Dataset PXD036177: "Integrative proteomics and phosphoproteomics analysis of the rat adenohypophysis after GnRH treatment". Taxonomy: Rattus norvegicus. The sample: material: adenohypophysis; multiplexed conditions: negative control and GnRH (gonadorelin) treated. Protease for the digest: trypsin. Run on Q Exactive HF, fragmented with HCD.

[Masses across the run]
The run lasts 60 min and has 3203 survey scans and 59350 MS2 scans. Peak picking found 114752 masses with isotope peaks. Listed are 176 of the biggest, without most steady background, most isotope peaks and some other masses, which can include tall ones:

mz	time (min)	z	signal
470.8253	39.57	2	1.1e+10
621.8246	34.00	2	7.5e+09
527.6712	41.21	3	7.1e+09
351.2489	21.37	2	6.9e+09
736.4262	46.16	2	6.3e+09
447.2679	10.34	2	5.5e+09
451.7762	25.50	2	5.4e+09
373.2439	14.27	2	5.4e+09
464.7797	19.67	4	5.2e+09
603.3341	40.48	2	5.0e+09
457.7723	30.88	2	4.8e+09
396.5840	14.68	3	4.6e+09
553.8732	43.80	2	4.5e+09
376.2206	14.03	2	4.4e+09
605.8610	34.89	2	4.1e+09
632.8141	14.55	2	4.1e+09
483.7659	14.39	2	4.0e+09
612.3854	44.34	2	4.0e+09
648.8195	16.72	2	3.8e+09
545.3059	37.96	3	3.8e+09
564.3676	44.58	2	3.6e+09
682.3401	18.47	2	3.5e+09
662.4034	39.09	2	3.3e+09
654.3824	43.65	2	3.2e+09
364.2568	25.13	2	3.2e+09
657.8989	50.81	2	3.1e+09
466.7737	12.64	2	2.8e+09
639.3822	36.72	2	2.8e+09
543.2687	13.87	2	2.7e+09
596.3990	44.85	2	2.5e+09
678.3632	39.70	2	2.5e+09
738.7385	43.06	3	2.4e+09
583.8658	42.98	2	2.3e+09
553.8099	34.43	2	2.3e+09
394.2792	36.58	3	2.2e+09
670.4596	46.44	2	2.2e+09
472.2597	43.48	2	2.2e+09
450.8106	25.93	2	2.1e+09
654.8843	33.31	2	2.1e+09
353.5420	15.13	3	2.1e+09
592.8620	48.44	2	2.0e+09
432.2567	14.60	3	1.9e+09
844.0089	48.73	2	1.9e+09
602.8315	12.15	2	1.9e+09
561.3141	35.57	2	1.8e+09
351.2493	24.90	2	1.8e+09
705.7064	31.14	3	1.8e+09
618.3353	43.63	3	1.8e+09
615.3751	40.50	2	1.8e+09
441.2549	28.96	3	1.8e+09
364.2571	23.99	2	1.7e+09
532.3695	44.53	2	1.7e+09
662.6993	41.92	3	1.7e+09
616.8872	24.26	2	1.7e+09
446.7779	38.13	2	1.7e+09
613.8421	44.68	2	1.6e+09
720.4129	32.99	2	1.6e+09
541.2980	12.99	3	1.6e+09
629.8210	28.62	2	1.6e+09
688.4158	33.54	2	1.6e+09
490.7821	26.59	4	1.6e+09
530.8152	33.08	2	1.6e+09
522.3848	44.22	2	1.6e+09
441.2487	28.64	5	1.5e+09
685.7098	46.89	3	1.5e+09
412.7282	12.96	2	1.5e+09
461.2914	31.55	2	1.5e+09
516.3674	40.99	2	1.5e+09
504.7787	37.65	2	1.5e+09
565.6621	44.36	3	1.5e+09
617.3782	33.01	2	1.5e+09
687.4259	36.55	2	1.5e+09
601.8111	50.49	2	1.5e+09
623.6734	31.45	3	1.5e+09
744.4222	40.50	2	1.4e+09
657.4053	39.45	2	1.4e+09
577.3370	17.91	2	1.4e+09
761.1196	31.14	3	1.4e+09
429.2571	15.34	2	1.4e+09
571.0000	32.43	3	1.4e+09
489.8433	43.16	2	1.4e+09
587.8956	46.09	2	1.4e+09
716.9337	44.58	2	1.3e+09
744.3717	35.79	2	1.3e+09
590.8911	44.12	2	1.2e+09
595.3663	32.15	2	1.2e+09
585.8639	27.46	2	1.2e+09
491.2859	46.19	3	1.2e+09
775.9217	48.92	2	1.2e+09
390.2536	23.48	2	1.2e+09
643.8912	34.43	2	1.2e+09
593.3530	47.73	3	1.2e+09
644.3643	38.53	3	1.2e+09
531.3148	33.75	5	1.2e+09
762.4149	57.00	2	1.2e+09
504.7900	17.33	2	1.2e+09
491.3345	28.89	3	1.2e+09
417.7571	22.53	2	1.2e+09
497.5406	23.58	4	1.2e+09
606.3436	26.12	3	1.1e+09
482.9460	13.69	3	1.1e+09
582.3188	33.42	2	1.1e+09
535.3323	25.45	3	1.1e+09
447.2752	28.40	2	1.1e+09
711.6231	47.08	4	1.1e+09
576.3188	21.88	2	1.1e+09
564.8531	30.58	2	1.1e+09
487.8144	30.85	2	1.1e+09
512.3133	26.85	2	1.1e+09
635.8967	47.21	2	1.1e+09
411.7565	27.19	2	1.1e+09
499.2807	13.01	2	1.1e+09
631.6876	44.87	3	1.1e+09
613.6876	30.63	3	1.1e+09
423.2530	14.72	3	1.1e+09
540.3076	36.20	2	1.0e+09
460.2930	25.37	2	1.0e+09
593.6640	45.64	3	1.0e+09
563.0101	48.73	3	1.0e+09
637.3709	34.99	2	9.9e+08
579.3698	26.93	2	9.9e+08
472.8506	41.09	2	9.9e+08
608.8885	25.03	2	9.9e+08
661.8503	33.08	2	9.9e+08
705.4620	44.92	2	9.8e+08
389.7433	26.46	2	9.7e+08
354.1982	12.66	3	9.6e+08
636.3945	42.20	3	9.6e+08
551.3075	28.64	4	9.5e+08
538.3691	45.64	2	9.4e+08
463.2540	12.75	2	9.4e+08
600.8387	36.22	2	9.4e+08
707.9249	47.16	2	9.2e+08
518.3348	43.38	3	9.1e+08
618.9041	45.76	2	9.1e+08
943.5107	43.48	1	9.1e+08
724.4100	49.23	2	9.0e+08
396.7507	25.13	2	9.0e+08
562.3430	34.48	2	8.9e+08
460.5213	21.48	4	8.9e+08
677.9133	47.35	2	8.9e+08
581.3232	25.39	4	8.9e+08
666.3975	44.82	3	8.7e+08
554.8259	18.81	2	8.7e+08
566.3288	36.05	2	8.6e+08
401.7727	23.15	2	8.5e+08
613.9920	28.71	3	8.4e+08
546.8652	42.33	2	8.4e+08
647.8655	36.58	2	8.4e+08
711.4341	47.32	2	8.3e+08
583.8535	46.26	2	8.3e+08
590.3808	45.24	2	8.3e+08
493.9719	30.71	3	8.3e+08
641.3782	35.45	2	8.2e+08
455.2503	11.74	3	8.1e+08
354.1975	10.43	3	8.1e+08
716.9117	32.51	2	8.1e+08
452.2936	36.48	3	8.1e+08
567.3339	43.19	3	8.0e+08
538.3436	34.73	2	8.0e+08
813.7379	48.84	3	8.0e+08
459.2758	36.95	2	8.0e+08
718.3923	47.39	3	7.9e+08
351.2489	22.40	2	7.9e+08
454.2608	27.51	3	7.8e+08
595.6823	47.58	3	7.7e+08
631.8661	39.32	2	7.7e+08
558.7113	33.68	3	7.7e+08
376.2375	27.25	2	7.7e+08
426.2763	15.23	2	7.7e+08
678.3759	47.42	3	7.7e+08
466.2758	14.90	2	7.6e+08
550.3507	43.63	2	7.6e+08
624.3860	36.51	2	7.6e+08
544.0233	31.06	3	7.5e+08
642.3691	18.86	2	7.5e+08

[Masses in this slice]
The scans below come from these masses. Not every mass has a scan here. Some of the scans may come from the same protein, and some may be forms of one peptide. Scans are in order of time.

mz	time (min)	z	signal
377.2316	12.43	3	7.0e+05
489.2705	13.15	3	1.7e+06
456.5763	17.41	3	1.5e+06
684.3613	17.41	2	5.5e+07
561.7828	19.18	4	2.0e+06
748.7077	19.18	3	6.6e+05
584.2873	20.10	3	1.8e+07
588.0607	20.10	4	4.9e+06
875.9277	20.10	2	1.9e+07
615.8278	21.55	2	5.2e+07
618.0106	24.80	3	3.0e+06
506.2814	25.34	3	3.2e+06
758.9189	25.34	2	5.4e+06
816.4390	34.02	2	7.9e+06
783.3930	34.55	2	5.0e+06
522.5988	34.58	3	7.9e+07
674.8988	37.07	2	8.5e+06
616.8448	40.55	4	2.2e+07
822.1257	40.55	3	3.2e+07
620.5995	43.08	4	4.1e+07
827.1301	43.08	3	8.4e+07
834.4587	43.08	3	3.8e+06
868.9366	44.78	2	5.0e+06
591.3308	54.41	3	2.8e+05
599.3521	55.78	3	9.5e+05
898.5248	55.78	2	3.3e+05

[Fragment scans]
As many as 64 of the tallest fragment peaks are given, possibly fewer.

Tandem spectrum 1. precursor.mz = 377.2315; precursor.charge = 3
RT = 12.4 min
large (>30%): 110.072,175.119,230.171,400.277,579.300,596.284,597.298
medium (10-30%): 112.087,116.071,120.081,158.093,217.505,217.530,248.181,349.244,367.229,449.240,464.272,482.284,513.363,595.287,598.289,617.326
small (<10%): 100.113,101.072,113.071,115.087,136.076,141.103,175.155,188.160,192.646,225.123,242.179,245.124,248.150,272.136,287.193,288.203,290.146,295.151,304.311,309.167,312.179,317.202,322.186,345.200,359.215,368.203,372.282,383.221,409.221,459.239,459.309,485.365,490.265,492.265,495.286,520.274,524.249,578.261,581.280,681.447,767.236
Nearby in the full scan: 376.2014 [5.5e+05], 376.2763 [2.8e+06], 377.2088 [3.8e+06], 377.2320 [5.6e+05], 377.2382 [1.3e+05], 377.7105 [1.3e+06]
Proposed peptide: (+229.16)-GLIPAHHR
Probability: 99%
Assignments: 175.119 -> y1 | 312.179 -> y2 | 449.240 -> y3 | 225.123 -> y3++ | 520.274 -> y4 | 617.326 -> y5 | 309.167 -> y5++ | 287.193 -> b1 | 400.277 -> b2 | 513.363 -> b3 | 681.447 -> b5 | 158.093 -> y1-NH3 | 295.151 -> y2-NH3 | 372.282 -> a2 | 485.365 -> a3 | 110.072 -> imm(H) | 112.087 -> imm(R-NH3) | 230.171 -> tag ion

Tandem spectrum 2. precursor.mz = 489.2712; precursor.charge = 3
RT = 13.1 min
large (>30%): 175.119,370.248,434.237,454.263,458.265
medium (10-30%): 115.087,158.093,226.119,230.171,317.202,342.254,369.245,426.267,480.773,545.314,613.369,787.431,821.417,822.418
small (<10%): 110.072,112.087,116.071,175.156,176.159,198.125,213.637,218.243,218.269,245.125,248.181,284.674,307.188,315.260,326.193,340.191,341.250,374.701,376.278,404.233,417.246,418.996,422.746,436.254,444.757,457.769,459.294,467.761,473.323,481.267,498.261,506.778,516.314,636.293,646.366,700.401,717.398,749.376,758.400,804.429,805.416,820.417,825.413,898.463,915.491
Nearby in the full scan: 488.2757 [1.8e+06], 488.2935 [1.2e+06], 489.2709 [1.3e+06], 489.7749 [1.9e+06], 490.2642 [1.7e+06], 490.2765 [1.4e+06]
Proposed peptide: (+229.16)-SHPQSSPVLER
Probability: 99%
Assignments: 175.119 -> y1 | 417.246 -> y3 | 516.314 -> y4 | 613.369 -> y5 | 307.188 -> y5++ | 700.401 -> y6 | 787.431 -> y7 | 915.491 -> y8 | 506.778 -> y9++ | 317.202 -> b1 | 454.263 -> b2 | 340.191 -> b4++ | 158.093 -> y1-NH3 | 898.463 -> y8-NH3 | 498.261 -> y9-NH3++ | 436.254 -> b2-H2O | 749.376 -> b5-NH3 | 374.701 -> b5-H2O++ | 426.267 -> a2 | 110.072 -> imm(H) | 112.087 -> imm(R-NH3) | 230.171 -> tag ion

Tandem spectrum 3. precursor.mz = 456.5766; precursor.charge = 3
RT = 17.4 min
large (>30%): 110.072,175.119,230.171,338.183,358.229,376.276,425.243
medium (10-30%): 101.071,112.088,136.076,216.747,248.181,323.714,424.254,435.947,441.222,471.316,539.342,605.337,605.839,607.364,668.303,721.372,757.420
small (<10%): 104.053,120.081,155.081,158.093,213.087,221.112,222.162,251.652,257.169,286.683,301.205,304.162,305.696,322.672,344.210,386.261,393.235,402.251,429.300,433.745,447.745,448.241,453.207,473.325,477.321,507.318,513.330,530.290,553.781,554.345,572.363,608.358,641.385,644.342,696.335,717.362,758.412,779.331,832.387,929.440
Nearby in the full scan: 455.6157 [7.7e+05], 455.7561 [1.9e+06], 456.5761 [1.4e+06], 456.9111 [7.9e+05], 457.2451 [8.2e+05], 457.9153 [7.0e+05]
Proposed peptide: (+229.16)-QITQNTDYR
Probability: 99%
Assignments: 175.119 -> y1 | 338.183 -> y2 | 453.207 -> y3 | 668.303 -> y5 | 358.229 -> b1 | 471.316 -> b2 | 572.363 -> b3 | 158.093 -> y1-NH3 | 779.331 -> y6-NH3 | 554.345 -> b3-H2O | 101.071 -> imm(Q) | 112.088 -> imm(R-NH3) | 136.076 -> imm(Y) | 230.171 -> tag ion

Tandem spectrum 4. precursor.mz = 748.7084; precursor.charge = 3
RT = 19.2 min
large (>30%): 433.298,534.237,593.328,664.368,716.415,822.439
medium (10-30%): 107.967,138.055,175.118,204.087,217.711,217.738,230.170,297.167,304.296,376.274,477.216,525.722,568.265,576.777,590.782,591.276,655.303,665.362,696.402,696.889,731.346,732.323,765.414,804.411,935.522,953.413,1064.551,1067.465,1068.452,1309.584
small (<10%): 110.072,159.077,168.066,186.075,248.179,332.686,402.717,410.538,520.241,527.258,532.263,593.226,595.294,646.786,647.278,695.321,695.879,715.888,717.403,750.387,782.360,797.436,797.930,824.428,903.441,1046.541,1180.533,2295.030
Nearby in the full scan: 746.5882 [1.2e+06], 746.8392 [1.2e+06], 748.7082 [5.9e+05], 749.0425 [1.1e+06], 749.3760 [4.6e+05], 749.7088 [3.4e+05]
Proposed peptide: TGVHHYSGNNIELGTAC(+57.02)GK(+229.16)
Probability: 99%
Assignments: 376.274 -> y1 | 433.298 -> y2 | 593.328 -> y3 | 297.167 -> y3++ | 664.368 -> y4 | 332.686 -> y4++ | 765.414 -> y5 | 822.439 -> y6 | 935.522 -> y7 | 1064.551 -> y8 | 159.077 -> b2 | 532.263 -> b5 | 695.321 -> b6 | 782.360 -> b7 | 953.413 -> b9 | 477.216 -> b9++ | 1067.465 -> b10 | 534.237 -> b10++ | 1180.533 -> b11 | 590.782 -> b11++ | 1309.584 -> b12 | 655.303 -> b12++ | 804.411 -> y6-H2O | 402.717 -> y6-H2O++ | 1046.541 -> y8-H2O | 525.722 -> b10-NH3++ | 646.786 -> b12-NH3++ | 731.346 -> b14-H2O++ | 110.072 -> imm(H) | 230.170 -> tag ion

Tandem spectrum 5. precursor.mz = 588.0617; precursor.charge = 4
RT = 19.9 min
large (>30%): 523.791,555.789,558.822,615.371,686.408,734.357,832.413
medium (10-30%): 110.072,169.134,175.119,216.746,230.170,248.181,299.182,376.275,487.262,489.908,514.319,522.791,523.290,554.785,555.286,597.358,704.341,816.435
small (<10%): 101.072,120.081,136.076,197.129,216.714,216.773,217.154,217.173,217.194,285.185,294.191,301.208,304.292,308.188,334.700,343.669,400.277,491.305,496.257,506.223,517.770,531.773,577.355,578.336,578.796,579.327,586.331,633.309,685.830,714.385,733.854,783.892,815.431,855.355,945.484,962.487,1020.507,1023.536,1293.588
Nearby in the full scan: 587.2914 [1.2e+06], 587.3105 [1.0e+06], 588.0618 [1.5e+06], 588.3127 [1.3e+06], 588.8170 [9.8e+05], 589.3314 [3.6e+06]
Proposed peptide: unknown

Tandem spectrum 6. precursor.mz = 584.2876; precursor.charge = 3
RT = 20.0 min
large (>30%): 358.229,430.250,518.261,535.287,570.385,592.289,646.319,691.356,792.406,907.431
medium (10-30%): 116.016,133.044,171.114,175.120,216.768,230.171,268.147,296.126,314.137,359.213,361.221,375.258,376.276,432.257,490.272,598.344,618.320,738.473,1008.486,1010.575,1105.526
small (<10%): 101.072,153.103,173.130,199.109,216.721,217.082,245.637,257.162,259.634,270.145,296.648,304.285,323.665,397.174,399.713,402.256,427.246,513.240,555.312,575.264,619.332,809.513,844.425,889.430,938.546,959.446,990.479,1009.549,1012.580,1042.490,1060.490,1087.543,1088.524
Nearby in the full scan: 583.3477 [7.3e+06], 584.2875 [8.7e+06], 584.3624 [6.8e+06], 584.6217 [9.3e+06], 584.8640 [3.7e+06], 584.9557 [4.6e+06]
Proposed peptide: (+229.16)-QC(+57.02)QPTDTVC(+57.02)ASVR
Probability: 99%
Assignments: 175.120 -> y1 | 361.221 -> y3 | 432.257 -> y4 | 592.289 -> y5 | 296.648 -> y5++ | 691.356 -> y6 | 792.406 -> y7 | 907.431 -> y8 | 1008.486 -> y9 | 1105.526 -> y10 | 358.229 -> b1 | 518.261 -> b2 | 646.319 -> b3 | 844.425 -> b5 | 959.446 -> b6 | 1060.490 -> b7 | 257.162 -> y2-NH3 | 575.264 -> y5-NH3 | 889.430 -> y8-H2O | 990.479 -> y9-H2O | 1042.490 -> b7-H2O | 490.272 -> a2 | 618.320 -> a3 | 171.114 -> int. PT-CO | 199.109 -> int. PT | 217.082 -> int. TD | 296.126 -> int. PTD-H2O | 314.137 -> int. PTD | 101.072 -> imm(Q) | 133.044 -> imm(C(cam)) | 230.171 -> tag ion

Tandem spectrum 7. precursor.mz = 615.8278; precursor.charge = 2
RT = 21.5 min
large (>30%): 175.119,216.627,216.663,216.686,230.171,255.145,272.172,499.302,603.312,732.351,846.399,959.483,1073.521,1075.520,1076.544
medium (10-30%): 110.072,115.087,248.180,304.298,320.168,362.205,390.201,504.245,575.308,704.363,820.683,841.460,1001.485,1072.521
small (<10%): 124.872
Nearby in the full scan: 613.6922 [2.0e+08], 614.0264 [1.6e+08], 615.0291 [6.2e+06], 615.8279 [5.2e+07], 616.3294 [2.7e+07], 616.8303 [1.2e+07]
Proposed peptide: (+229.16)-C(+57.02)NVENLPR
Probability: 99%
Assignments: 175.119 -> y1 | 272.172 -> y2 | 499.302 -> y4 | 841.460 -> y7 | 390.201 -> b1 | 504.245 -> b2 | 603.312 -> b3 | 732.351 -> b4 | 846.399 -> b5 | 959.483 -> b6 | 255.145 -> y2-NH3 | 362.205 -> a1 | 704.363 -> a4 | 230.171 -> tag ion

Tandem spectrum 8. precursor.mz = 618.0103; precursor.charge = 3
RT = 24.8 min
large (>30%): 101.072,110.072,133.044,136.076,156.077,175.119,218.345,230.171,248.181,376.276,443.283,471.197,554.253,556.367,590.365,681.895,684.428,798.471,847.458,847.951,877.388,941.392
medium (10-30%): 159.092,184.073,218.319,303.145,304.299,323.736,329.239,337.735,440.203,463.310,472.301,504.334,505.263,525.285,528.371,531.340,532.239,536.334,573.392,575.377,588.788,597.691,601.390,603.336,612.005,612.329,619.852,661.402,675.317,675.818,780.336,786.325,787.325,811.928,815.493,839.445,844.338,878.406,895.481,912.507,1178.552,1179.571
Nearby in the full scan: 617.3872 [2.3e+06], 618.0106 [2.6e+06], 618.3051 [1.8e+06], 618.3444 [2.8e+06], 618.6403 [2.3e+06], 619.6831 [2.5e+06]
Proposed peptide: (+229.16)-SK(+229.16)PTAQYQWER
Probability: 90%
Assignments: 175.119 -> y1 | 1178.552 -> y9 | 337.735 -> b2++ | 472.301 -> b5++ | 536.334 -> b6++ | 681.895 -> b8++ | 839.445 -> b10++ | 612.005 -> precursor-H2O+++ | 612.329 -> precursor-NH3+++ | 101.072 -> imm(Q) | 136.076 -> imm(Y) | 159.092 -> imm(W) | 230.171 -> tag ion

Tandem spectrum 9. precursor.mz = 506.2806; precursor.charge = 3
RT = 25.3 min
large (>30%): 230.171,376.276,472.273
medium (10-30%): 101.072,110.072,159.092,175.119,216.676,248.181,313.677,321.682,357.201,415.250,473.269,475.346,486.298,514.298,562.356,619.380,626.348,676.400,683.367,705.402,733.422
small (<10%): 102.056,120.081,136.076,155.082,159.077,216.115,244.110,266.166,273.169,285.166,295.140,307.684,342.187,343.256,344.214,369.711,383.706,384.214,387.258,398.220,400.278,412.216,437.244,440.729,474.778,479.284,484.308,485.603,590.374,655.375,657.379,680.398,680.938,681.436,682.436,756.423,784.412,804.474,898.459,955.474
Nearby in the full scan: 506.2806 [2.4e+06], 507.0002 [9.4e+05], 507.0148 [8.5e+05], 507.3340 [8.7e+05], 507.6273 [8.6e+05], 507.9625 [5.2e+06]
Proposed peptide: (+229.16)-GGAGPGGTGGGWK(+229.16)
Probability: 99%
Assignments: 376.276 -> y1 | 562.356 -> y2 | 619.380 -> y3 | 676.400 -> y4 | 733.422 -> y5 | 344.214 -> b2 | 415.250 -> b3 | 472.273 -> b4 | 626.348 -> b6 | 683.367 -> b7 | 784.412 -> b8 | 898.459 -> b10 | 955.474 -> b11 | 273.169 -> y2-NH3++ | 437.244 -> y7-H2O++ | 387.258 -> a3 | 655.375 -> a7 | 756.423 -> a8 | 155.082 -> int. GP | 159.077 -> int. GT | 216.115 -> int. GW-CO | 244.110 -> int. GW | 159.092 -> imm(W) | 230.171 -> tag ion

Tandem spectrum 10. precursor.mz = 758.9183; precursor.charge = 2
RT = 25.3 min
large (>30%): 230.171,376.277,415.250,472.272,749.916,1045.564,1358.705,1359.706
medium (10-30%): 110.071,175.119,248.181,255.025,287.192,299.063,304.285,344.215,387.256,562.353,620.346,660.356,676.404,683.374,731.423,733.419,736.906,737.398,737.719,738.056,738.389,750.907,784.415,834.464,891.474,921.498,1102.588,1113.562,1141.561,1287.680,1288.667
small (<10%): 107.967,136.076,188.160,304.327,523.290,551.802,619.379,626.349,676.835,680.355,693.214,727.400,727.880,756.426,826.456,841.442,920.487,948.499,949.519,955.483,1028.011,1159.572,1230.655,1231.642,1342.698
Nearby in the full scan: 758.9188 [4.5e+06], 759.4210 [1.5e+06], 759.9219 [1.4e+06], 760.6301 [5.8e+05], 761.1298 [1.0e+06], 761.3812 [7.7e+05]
The same neutral mass as scan 9, in a different charge state and at about the same time. Shared peaks include scan 9's b7, b8, b11, y1, y2, y3, y4 and y5.
Proposed peptide: (+229.16)-GGAGPGGTGGGWK(+229.16)
Probability: 99%
Assignments: 376.277 -> y1 | 562.353 -> y2 | 619.379 -> y3 | 676.404 -> y4 | 733.419 -> y5 | 834.464 -> y6 | 891.474 -> y7 | 948.499 -> y8 | 1045.564 -> y9 | 523.290 -> y9++ | 1102.588 -> y10 | 551.802 -> y10++ | 1230.655 -> y12 | 287.192 -> b1 | 344.215 -> b2 | 415.250 -> b3 | 472.272 -> b4 | 626.349 -> b6 | 683.374 -> b7 | 784.415 -> b8 | 841.442 -> b9 | 955.483 -> b11 | 1141.561 -> b12 | 387.256 -> a3 | 756.426 -> a8 | 1113.562 -> a12 | 749.916 -> precursor-H2O++ | 230.171 -> tag ion

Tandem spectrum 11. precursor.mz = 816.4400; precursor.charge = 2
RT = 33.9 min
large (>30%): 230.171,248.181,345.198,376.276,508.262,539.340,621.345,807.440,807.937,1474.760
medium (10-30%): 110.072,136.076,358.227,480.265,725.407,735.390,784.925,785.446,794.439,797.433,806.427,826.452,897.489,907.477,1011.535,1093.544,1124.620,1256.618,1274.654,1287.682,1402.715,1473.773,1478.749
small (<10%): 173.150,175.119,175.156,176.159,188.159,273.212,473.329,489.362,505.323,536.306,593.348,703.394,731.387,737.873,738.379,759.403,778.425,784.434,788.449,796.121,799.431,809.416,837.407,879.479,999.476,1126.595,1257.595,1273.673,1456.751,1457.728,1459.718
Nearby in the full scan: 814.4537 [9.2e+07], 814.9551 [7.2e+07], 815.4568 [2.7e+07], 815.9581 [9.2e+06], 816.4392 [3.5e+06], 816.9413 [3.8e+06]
Proposed peptide: (+229.16)-DYLNATGEYK(+229.16)
Probability: 99%
Assignments: 376.276 -> y1 | 539.340 -> y2 | 725.407 -> y4 | 826.452 -> y5 | 897.489 -> y6 | 1011.535 -> y7 | 1124.620 -> y8 | 1287.682 -> y9 | 345.198 -> b1 | 508.262 -> b2 | 621.345 -> b3 | 735.390 -> b4 | 806.427 -> b5 | 907.477 -> b6 | 1093.544 -> b8 | 1256.618 -> b9 | 879.479 -> y6-H2O | 480.265 -> a2 | 593.348 -> a3 | 807.440 -> precursor-H2O++ | 807.937 -> precursor-NH3++ | 136.076 -> imm(Y) | 230.171 -> tag ion

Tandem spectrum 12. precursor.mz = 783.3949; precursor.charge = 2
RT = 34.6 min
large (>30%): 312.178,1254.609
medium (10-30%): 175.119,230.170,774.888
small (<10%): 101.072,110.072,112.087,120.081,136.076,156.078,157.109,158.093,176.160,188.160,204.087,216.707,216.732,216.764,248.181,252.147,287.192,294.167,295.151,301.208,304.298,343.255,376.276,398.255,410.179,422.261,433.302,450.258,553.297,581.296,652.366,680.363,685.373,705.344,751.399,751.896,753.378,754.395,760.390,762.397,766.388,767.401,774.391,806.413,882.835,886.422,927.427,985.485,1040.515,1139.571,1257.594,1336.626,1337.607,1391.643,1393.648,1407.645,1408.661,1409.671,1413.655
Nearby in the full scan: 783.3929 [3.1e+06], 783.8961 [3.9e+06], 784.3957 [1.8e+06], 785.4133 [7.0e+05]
Proposed peptide: (+229.16)-GYMVSC(+57.02)LVDHR
Probability: 99%
Assignments: 175.119 -> y1 | 312.178 -> y2 | 886.422 -> y7 | 985.485 -> y8 | 287.192 -> b1 | 450.258 -> b2 | 581.296 -> b3 | 680.363 -> b4 | 767.401 -> b5 | 927.427 -> b6 | 1040.515 -> b7 | 1139.571 -> b8 | 1254.609 -> b9 | 157.109 -> y1-H2O | 158.093 -> y1-NH3 | 294.167 -> y2-H2O | 295.151 -> y2-NH3 | 410.179 -> y3-NH3 | 422.261 -> a2 | 553.297 -> a3 | 652.366 -> a4 | 774.391 -> precursor-H2O++ | 774.888 -> precursor-NH3++ | 110.072 -> imm(H) | 112.087 -> imm(R-NH3) | 136.076 -> imm(Y) | 230.170 -> tag ion

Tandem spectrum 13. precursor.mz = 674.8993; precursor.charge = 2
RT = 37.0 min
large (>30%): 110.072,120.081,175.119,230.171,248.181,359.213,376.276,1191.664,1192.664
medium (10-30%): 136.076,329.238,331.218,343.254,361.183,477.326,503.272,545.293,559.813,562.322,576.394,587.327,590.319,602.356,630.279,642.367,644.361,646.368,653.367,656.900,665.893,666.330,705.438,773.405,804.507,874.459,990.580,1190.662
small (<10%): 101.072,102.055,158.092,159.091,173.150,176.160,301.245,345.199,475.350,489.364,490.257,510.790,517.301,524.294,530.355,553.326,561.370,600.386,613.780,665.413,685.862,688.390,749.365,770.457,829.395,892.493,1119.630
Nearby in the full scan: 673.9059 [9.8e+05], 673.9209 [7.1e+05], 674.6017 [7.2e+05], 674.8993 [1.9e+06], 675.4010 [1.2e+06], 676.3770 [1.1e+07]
Proposed peptide: (+229.16)-EWVETVK(+229.16)
Probability: 99%
Assignments: 376.276 -> y1 | 475.350 -> y2 | 576.394 -> y3 | 705.438 -> y4 | 804.507 -> y5 | 990.580 -> y6 | 359.213 -> b1 | 545.293 -> b2 | 644.361 -> b3 | 773.405 -> b4 | 874.459 -> b5 | 331.218 -> a1 | 517.301 -> a2 | 665.893 -> precursor-H2O++ | 102.055 -> imm(E) | 159.091 -> imm(W) | 230.171 -> tag ion

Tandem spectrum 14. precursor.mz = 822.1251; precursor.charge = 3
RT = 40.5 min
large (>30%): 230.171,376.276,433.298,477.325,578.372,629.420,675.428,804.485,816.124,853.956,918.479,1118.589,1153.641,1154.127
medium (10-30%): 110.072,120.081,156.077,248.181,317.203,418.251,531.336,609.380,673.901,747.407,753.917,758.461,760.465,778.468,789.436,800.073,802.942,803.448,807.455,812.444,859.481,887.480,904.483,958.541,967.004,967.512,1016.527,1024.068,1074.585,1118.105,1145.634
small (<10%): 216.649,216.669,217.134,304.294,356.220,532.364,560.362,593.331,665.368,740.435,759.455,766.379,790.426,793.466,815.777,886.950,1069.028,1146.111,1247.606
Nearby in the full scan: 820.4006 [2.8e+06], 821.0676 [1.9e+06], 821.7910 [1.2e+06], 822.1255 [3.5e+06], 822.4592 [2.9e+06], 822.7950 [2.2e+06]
Proposed peptide: (+229.16)-STISEIK(+229.16)EC(+57.02)AEEPVGK(+229.16)
Probability: 99%
Assignments: 376.276 -> y1 | 433.298 -> y2 | 532.364 -> y3 | 629.420 -> y4 | 758.461 -> y5 | 958.541 -> y7 | 1247.606 -> y9 | 802.942 -> y10++ | 859.481 -> y11++ | 967.512 -> y13++ | 1024.068 -> y14++ | 1074.585 -> y15++ | 317.203 -> b1 | 418.251 -> b2 | 531.336 -> b3 | 747.407 -> b5 | 609.380 -> b7++ | 673.901 -> b8++ | 753.917 -> b9++ | 789.436 -> b10++ | 853.956 -> b11++ | 918.479 -> b12++ | 967.004 -> b13++ | 816.124 -> precursor-H2O+++ | 230.171 -> tag ion | 803.448 -> y10++ iso1

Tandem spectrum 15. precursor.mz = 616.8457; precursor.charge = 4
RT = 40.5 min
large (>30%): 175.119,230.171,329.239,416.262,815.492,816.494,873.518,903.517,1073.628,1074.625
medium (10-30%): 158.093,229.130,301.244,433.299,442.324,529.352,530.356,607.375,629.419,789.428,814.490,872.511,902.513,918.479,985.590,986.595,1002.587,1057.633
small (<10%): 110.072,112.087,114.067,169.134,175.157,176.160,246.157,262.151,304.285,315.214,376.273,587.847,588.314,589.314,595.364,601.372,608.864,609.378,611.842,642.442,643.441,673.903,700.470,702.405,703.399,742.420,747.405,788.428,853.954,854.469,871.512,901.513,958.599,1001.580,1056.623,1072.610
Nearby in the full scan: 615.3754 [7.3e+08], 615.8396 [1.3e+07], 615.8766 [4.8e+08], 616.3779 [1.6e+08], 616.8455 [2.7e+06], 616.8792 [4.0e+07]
Same neutral mass as scan 14, at another charge and at about the same time. Recurring here: scan 14's b7++, b8++, b10++, b11++, b12++, y1, y2 and y4.
Proposed peptide: (+229.16)-STISEIK(+229.16)EC(+57.02)AEEPVGK(+229.16)
Probability: 98%
Assignments: 376.273 -> y1 | 433.299 -> y2 | 629.419 -> y4 | 315.214 -> y4++ | 747.405 -> b5 | 609.378 -> b7++ | 673.903 -> b8++ | 789.428 -> b10++ | 853.954 -> b11++ | 918.479 -> b12++ | 416.262 -> y2-NH3 | 230.171 -> tag ion
Likely also present: (+229.16)-VLSIGDGIAR, 2+, precursor 615.37. Ions: 175.119 -> y1 | 246.157 -> y2 | 442.324 -> b2 | 529.352 -> b3 | 588.314 -> y6 | 642.442 -> b4 | 788.428 -> y8 | 814.490 -> b6 | 871.512 -> b7 | 901.513 -> y9

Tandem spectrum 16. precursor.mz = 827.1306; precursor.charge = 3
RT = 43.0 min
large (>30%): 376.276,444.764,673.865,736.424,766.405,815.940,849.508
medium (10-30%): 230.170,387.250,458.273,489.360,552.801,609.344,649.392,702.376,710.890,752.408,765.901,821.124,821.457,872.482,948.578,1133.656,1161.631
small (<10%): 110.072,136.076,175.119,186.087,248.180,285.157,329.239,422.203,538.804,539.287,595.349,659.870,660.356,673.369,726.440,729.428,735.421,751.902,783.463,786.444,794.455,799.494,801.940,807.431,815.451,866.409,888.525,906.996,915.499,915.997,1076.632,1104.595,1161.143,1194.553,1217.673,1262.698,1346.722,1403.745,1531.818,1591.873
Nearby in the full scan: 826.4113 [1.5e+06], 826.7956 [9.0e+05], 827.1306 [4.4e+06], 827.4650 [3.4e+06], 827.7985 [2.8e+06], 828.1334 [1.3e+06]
Proposed peptide: (+229.16)-AK(+229.16)DDSELEGQVISC(+57.02)LK(+229.16)
Probability: 99%
Assignments: 376.276 -> y1 | 489.360 -> y2 | 649.392 -> y3 | 736.424 -> y4 | 849.508 -> y5 | 948.578 -> y6 | 1076.632 -> y7 | 1133.656 -> y8 | 1262.698 -> y9 | 387.250 -> b3++ | 888.525 -> b4 | 444.764 -> b4++ | 1104.595 -> b6 | 552.801 -> b6++ | 1217.673 -> b7 | 609.344 -> b7++ | 1346.722 -> b8 | 673.865 -> b8++ | 1403.745 -> b9 | 702.376 -> b9++ | 766.405 -> b10++ | 815.940 -> b11++ | 872.482 -> b12++ | 915.997 -> b13++ | 807.431 -> b11-NH3++ | 906.996 -> b13-H2O++ | 821.124 -> precursor-H2O+++ | 821.457 -> precursor-NH3+++ | 186.087 -> int. GQ | 285.157 -> int. GQV | 230.170 -> tag ion

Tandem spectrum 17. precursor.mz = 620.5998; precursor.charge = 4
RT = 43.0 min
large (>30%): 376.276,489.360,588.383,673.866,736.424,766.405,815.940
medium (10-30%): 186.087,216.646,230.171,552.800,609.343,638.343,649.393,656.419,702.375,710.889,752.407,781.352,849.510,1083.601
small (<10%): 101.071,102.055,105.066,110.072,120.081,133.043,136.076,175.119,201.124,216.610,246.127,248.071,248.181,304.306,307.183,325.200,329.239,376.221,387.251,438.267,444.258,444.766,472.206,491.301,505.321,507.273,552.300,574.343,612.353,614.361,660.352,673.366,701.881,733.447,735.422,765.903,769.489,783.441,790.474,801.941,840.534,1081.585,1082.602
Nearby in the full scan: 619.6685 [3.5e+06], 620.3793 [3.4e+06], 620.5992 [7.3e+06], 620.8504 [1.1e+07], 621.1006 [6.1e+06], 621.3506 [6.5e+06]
Same neutral mass as scan 16, in a different charge state and at about the same time. Recurring here: scan 16's b9++, b10++, b11++, y1, y2, y3, y4 and y5.
Proposed peptide: (+229.16)-AK(+229.16)DDSELEGQVISC(+57.02)LK(+229.16)
Probability: 99%
Assignments: 376.276 -> y1 | 489.360 -> y2 | 649.393 -> y3 | 325.200 -> y3++ | 736.424 -> y4 | 849.510 -> y5 | 387.251 -> b3++ | 444.766 -> b4++ | 552.800 -> b6++ | 609.343 -> b7++ | 673.866 -> b8++ | 702.375 -> b9++ | 766.405 -> b10++ | 815.940 -> b11++ | 1081.585 -> y15-NH3++ | 186.087 -> int. GQ | 201.124 -> int. IS | 248.071 -> int. SC(+57.02) | 101.071 -> imm(Q) | 102.055 -> imm(E) | 133.043 -> imm(C(cam)) | 230.171 -> tag ion

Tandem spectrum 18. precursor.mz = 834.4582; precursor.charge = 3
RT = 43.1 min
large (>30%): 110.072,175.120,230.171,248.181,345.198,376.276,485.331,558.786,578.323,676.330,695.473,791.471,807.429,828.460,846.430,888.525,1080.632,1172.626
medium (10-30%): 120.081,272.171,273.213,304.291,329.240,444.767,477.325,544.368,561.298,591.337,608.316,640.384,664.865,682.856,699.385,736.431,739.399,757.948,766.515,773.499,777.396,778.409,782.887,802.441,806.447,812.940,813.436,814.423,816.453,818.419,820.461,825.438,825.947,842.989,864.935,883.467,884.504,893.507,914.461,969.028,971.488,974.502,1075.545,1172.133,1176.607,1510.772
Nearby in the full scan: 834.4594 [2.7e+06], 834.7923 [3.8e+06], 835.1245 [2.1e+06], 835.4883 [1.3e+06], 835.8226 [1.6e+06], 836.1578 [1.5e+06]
Proposed peptide: unassigned

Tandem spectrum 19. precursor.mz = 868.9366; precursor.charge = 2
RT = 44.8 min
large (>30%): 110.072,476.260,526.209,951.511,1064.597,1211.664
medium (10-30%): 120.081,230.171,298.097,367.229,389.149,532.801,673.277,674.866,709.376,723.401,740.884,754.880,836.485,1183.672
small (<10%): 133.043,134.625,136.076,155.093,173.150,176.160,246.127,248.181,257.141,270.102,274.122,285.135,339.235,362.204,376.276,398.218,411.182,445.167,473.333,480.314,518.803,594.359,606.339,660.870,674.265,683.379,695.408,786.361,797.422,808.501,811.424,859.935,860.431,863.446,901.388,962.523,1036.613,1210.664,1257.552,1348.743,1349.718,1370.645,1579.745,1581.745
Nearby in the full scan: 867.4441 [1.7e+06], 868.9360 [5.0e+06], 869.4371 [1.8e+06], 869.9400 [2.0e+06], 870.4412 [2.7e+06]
Proposed peptide: none found

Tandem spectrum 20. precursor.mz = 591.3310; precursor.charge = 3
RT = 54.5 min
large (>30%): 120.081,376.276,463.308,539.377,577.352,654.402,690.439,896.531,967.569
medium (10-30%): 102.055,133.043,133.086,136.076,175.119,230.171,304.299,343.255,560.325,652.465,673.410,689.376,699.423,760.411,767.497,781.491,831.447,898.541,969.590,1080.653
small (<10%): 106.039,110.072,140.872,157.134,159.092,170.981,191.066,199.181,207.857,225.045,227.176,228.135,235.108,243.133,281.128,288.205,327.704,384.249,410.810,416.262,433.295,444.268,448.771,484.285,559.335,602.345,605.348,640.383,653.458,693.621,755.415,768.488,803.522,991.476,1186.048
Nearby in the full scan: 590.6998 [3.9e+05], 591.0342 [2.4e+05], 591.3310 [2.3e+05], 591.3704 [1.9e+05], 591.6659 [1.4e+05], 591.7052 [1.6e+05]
Proposed peptide: (+229.16)-IPVLEC(+57.02)AASWLQR
Probability: 99%
Assignments: 175.119 -> y1 | 416.262 -> y3 | 602.345 -> y4 | 689.376 -> y5 | 760.411 -> y6 | 831.447 -> y7 | 991.476 -> y8 | 343.255 -> b1 | 539.377 -> b3 | 652.465 -> b4 | 102.055 -> imm(E) | 133.043 -> imm(C(cam)) | 159.092 -> imm(W) | 230.171 -> tag ion

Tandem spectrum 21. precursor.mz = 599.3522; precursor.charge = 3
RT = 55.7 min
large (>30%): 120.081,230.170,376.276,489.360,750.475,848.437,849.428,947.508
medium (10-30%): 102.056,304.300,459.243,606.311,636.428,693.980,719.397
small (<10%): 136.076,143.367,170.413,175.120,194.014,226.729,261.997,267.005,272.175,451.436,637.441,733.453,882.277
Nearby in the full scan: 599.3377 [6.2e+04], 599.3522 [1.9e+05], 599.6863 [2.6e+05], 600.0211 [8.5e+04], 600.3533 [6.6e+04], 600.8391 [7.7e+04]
Proposed peptide: (+229.16)-NDFLEVVNFLK(+229.16)
Probability: 99%
Assignments: 376.276 -> y1 | 489.360 -> y2 | 636.428 -> y3 | 750.475 -> y4 | 459.243 -> b2 | 606.311 -> b3 | 719.397 -> b4 | 848.437 -> b5 | 947.508 -> b6 | 733.453 -> y4-NH3 | 102.056 -> imm(E) | 120.081 -> imm(F) | 230.170 -> tag ion

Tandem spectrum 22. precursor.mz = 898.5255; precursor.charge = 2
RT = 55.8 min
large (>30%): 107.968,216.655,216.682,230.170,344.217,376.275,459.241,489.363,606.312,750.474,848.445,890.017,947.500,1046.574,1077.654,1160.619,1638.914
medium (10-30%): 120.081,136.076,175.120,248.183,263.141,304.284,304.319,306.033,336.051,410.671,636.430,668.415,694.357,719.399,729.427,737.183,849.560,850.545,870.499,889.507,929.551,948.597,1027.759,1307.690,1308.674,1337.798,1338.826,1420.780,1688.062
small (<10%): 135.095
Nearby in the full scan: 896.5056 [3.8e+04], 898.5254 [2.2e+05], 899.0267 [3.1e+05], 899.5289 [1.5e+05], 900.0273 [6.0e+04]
The same neutral mass as scan 21, at another charge and at about the same time. Recurring here: scan 21's b3, b4, b5, b6, y1, y2, y3 and y4.
Proposed peptide: (+229.16)-NDFLEVVNFLK(+229.16)
Probability: 99%
Assignments: 376.275 -> y1 | 489.363 -> y2 | 636.430 -> y3 | 750.474 -> y4 | 948.597 -> y6 | 1077.654 -> y7 | 1337.798 -> y9 | 344.217 -> b1 | 459.241 -> b2 | 606.312 -> b3 | 719.399 -> b4 | 848.445 -> b5 | 947.500 -> b6 | 1046.574 -> b7 | 1160.619 -> b8 | 1307.690 -> b9 | 1420.780 -> b10 | 889.507 -> precursor-H2O++ | 890.017 -> precursor-NH3++ | 120.081 -> imm(F) | 230.170 -> tag ion

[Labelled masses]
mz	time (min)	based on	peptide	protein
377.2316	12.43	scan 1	(+229.16)-GLIPAHHR	Nmnat1
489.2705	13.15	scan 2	(+229.16)-SHPQSSPVLER	Nmnat1
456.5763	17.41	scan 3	(+229.16)-QITQNTDYR	Glg1
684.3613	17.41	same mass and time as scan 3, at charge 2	(+229.16)-QITQNTDYR	Glg1
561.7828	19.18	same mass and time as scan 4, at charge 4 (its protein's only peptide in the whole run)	TGVHHYSGNNIELGTAC(+57.02)GK(+229.16)	Rpl30 (rests on one peptide)
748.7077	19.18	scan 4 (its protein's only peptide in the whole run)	TGVHHYSGNNIELGTAC(+57.02)GK(+229.16)	Rpl30 (rests on one peptide)
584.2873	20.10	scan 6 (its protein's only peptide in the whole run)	(+229.16)-QC(+57.02)QPTDTVC(+57.02)ASVR	Ly6h (rests on one peptide)
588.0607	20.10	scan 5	no label	-
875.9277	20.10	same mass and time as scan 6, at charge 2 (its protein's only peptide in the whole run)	(+229.16)-QC(+57.02)QPTDTVC(+57.02)ASVR	Ly6h (rests on one peptide)
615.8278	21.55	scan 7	(+229.16)-C(+57.02)NVENLPR	Glg1
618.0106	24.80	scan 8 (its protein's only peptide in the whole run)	(+229.16)-SK(+229.16)PTAQYQWER	Esam (rests on one peptide)
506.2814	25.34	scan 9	(+229.16)-GGAGPGGTGGGWK(+229.16)	Glg1
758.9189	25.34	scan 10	(+229.16)-GGAGPGGTGGGWK(+229.16)	Glg1
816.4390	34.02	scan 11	(+229.16)-DYLNATGEYK(+229.16)	Nmnat1
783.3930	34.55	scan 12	(+229.16)-GYMVSC(+57.02)LVDHR	Glg1
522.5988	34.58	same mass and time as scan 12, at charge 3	(+229.16)-GYMVSC(+57.02)LVDHR	Glg1
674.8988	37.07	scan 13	(+229.16)-EWVETVK(+229.16)	Nmnat1
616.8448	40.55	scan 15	(+229.16)-STISEIK(+229.16)EC(+57.02)AEEPVGK(+229.16)	Glg1
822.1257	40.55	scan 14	(+229.16)-STISEIK(+229.16)EC(+57.02)AEEPVGK(+229.16)	Glg1
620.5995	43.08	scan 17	(+229.16)-AK(+229.16)DDSELEGQVISC(+57.02)LK(+229.16)	Glg1
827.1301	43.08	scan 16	(+229.16)-AK(+229.16)DDSELEGQVISC(+57.02)LK(+229.16)	Glg1
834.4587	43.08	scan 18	no label	-
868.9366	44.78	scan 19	no label	-
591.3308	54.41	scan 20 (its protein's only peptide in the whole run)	(+229.16)-IPVLEC(+57.02)AASWLQR	Ints15 (rests on one peptide)
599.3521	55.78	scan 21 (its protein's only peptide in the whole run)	(+229.16)-NDFLEVVNFLK(+229.16)	Scyl3 (rests on one peptide)
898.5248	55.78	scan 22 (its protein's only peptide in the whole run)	(+229.16)-NDFLEVVNFLK(+229.16)	Scyl3 (rests on one peptide)

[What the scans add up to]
- Scans 1, 2, 11 and 13: 4 peptides of Nicotinamide-nucleotide adenylyltransferase (Nmnat1, A0A8I6ANE3). These scans cover residues 91-100, 117-124, 149-155 and 170-180 of its 343 residues.
- Scans 3, 7, 9, 10, 12, 14, 15, 16 and 17: 6 peptides of Golgi apparatus protein 1 (Glg1, Q62638). These scans cover residues 91-103, 174-200, 377-384, 917-925 and 949-964 of its 1171 residues.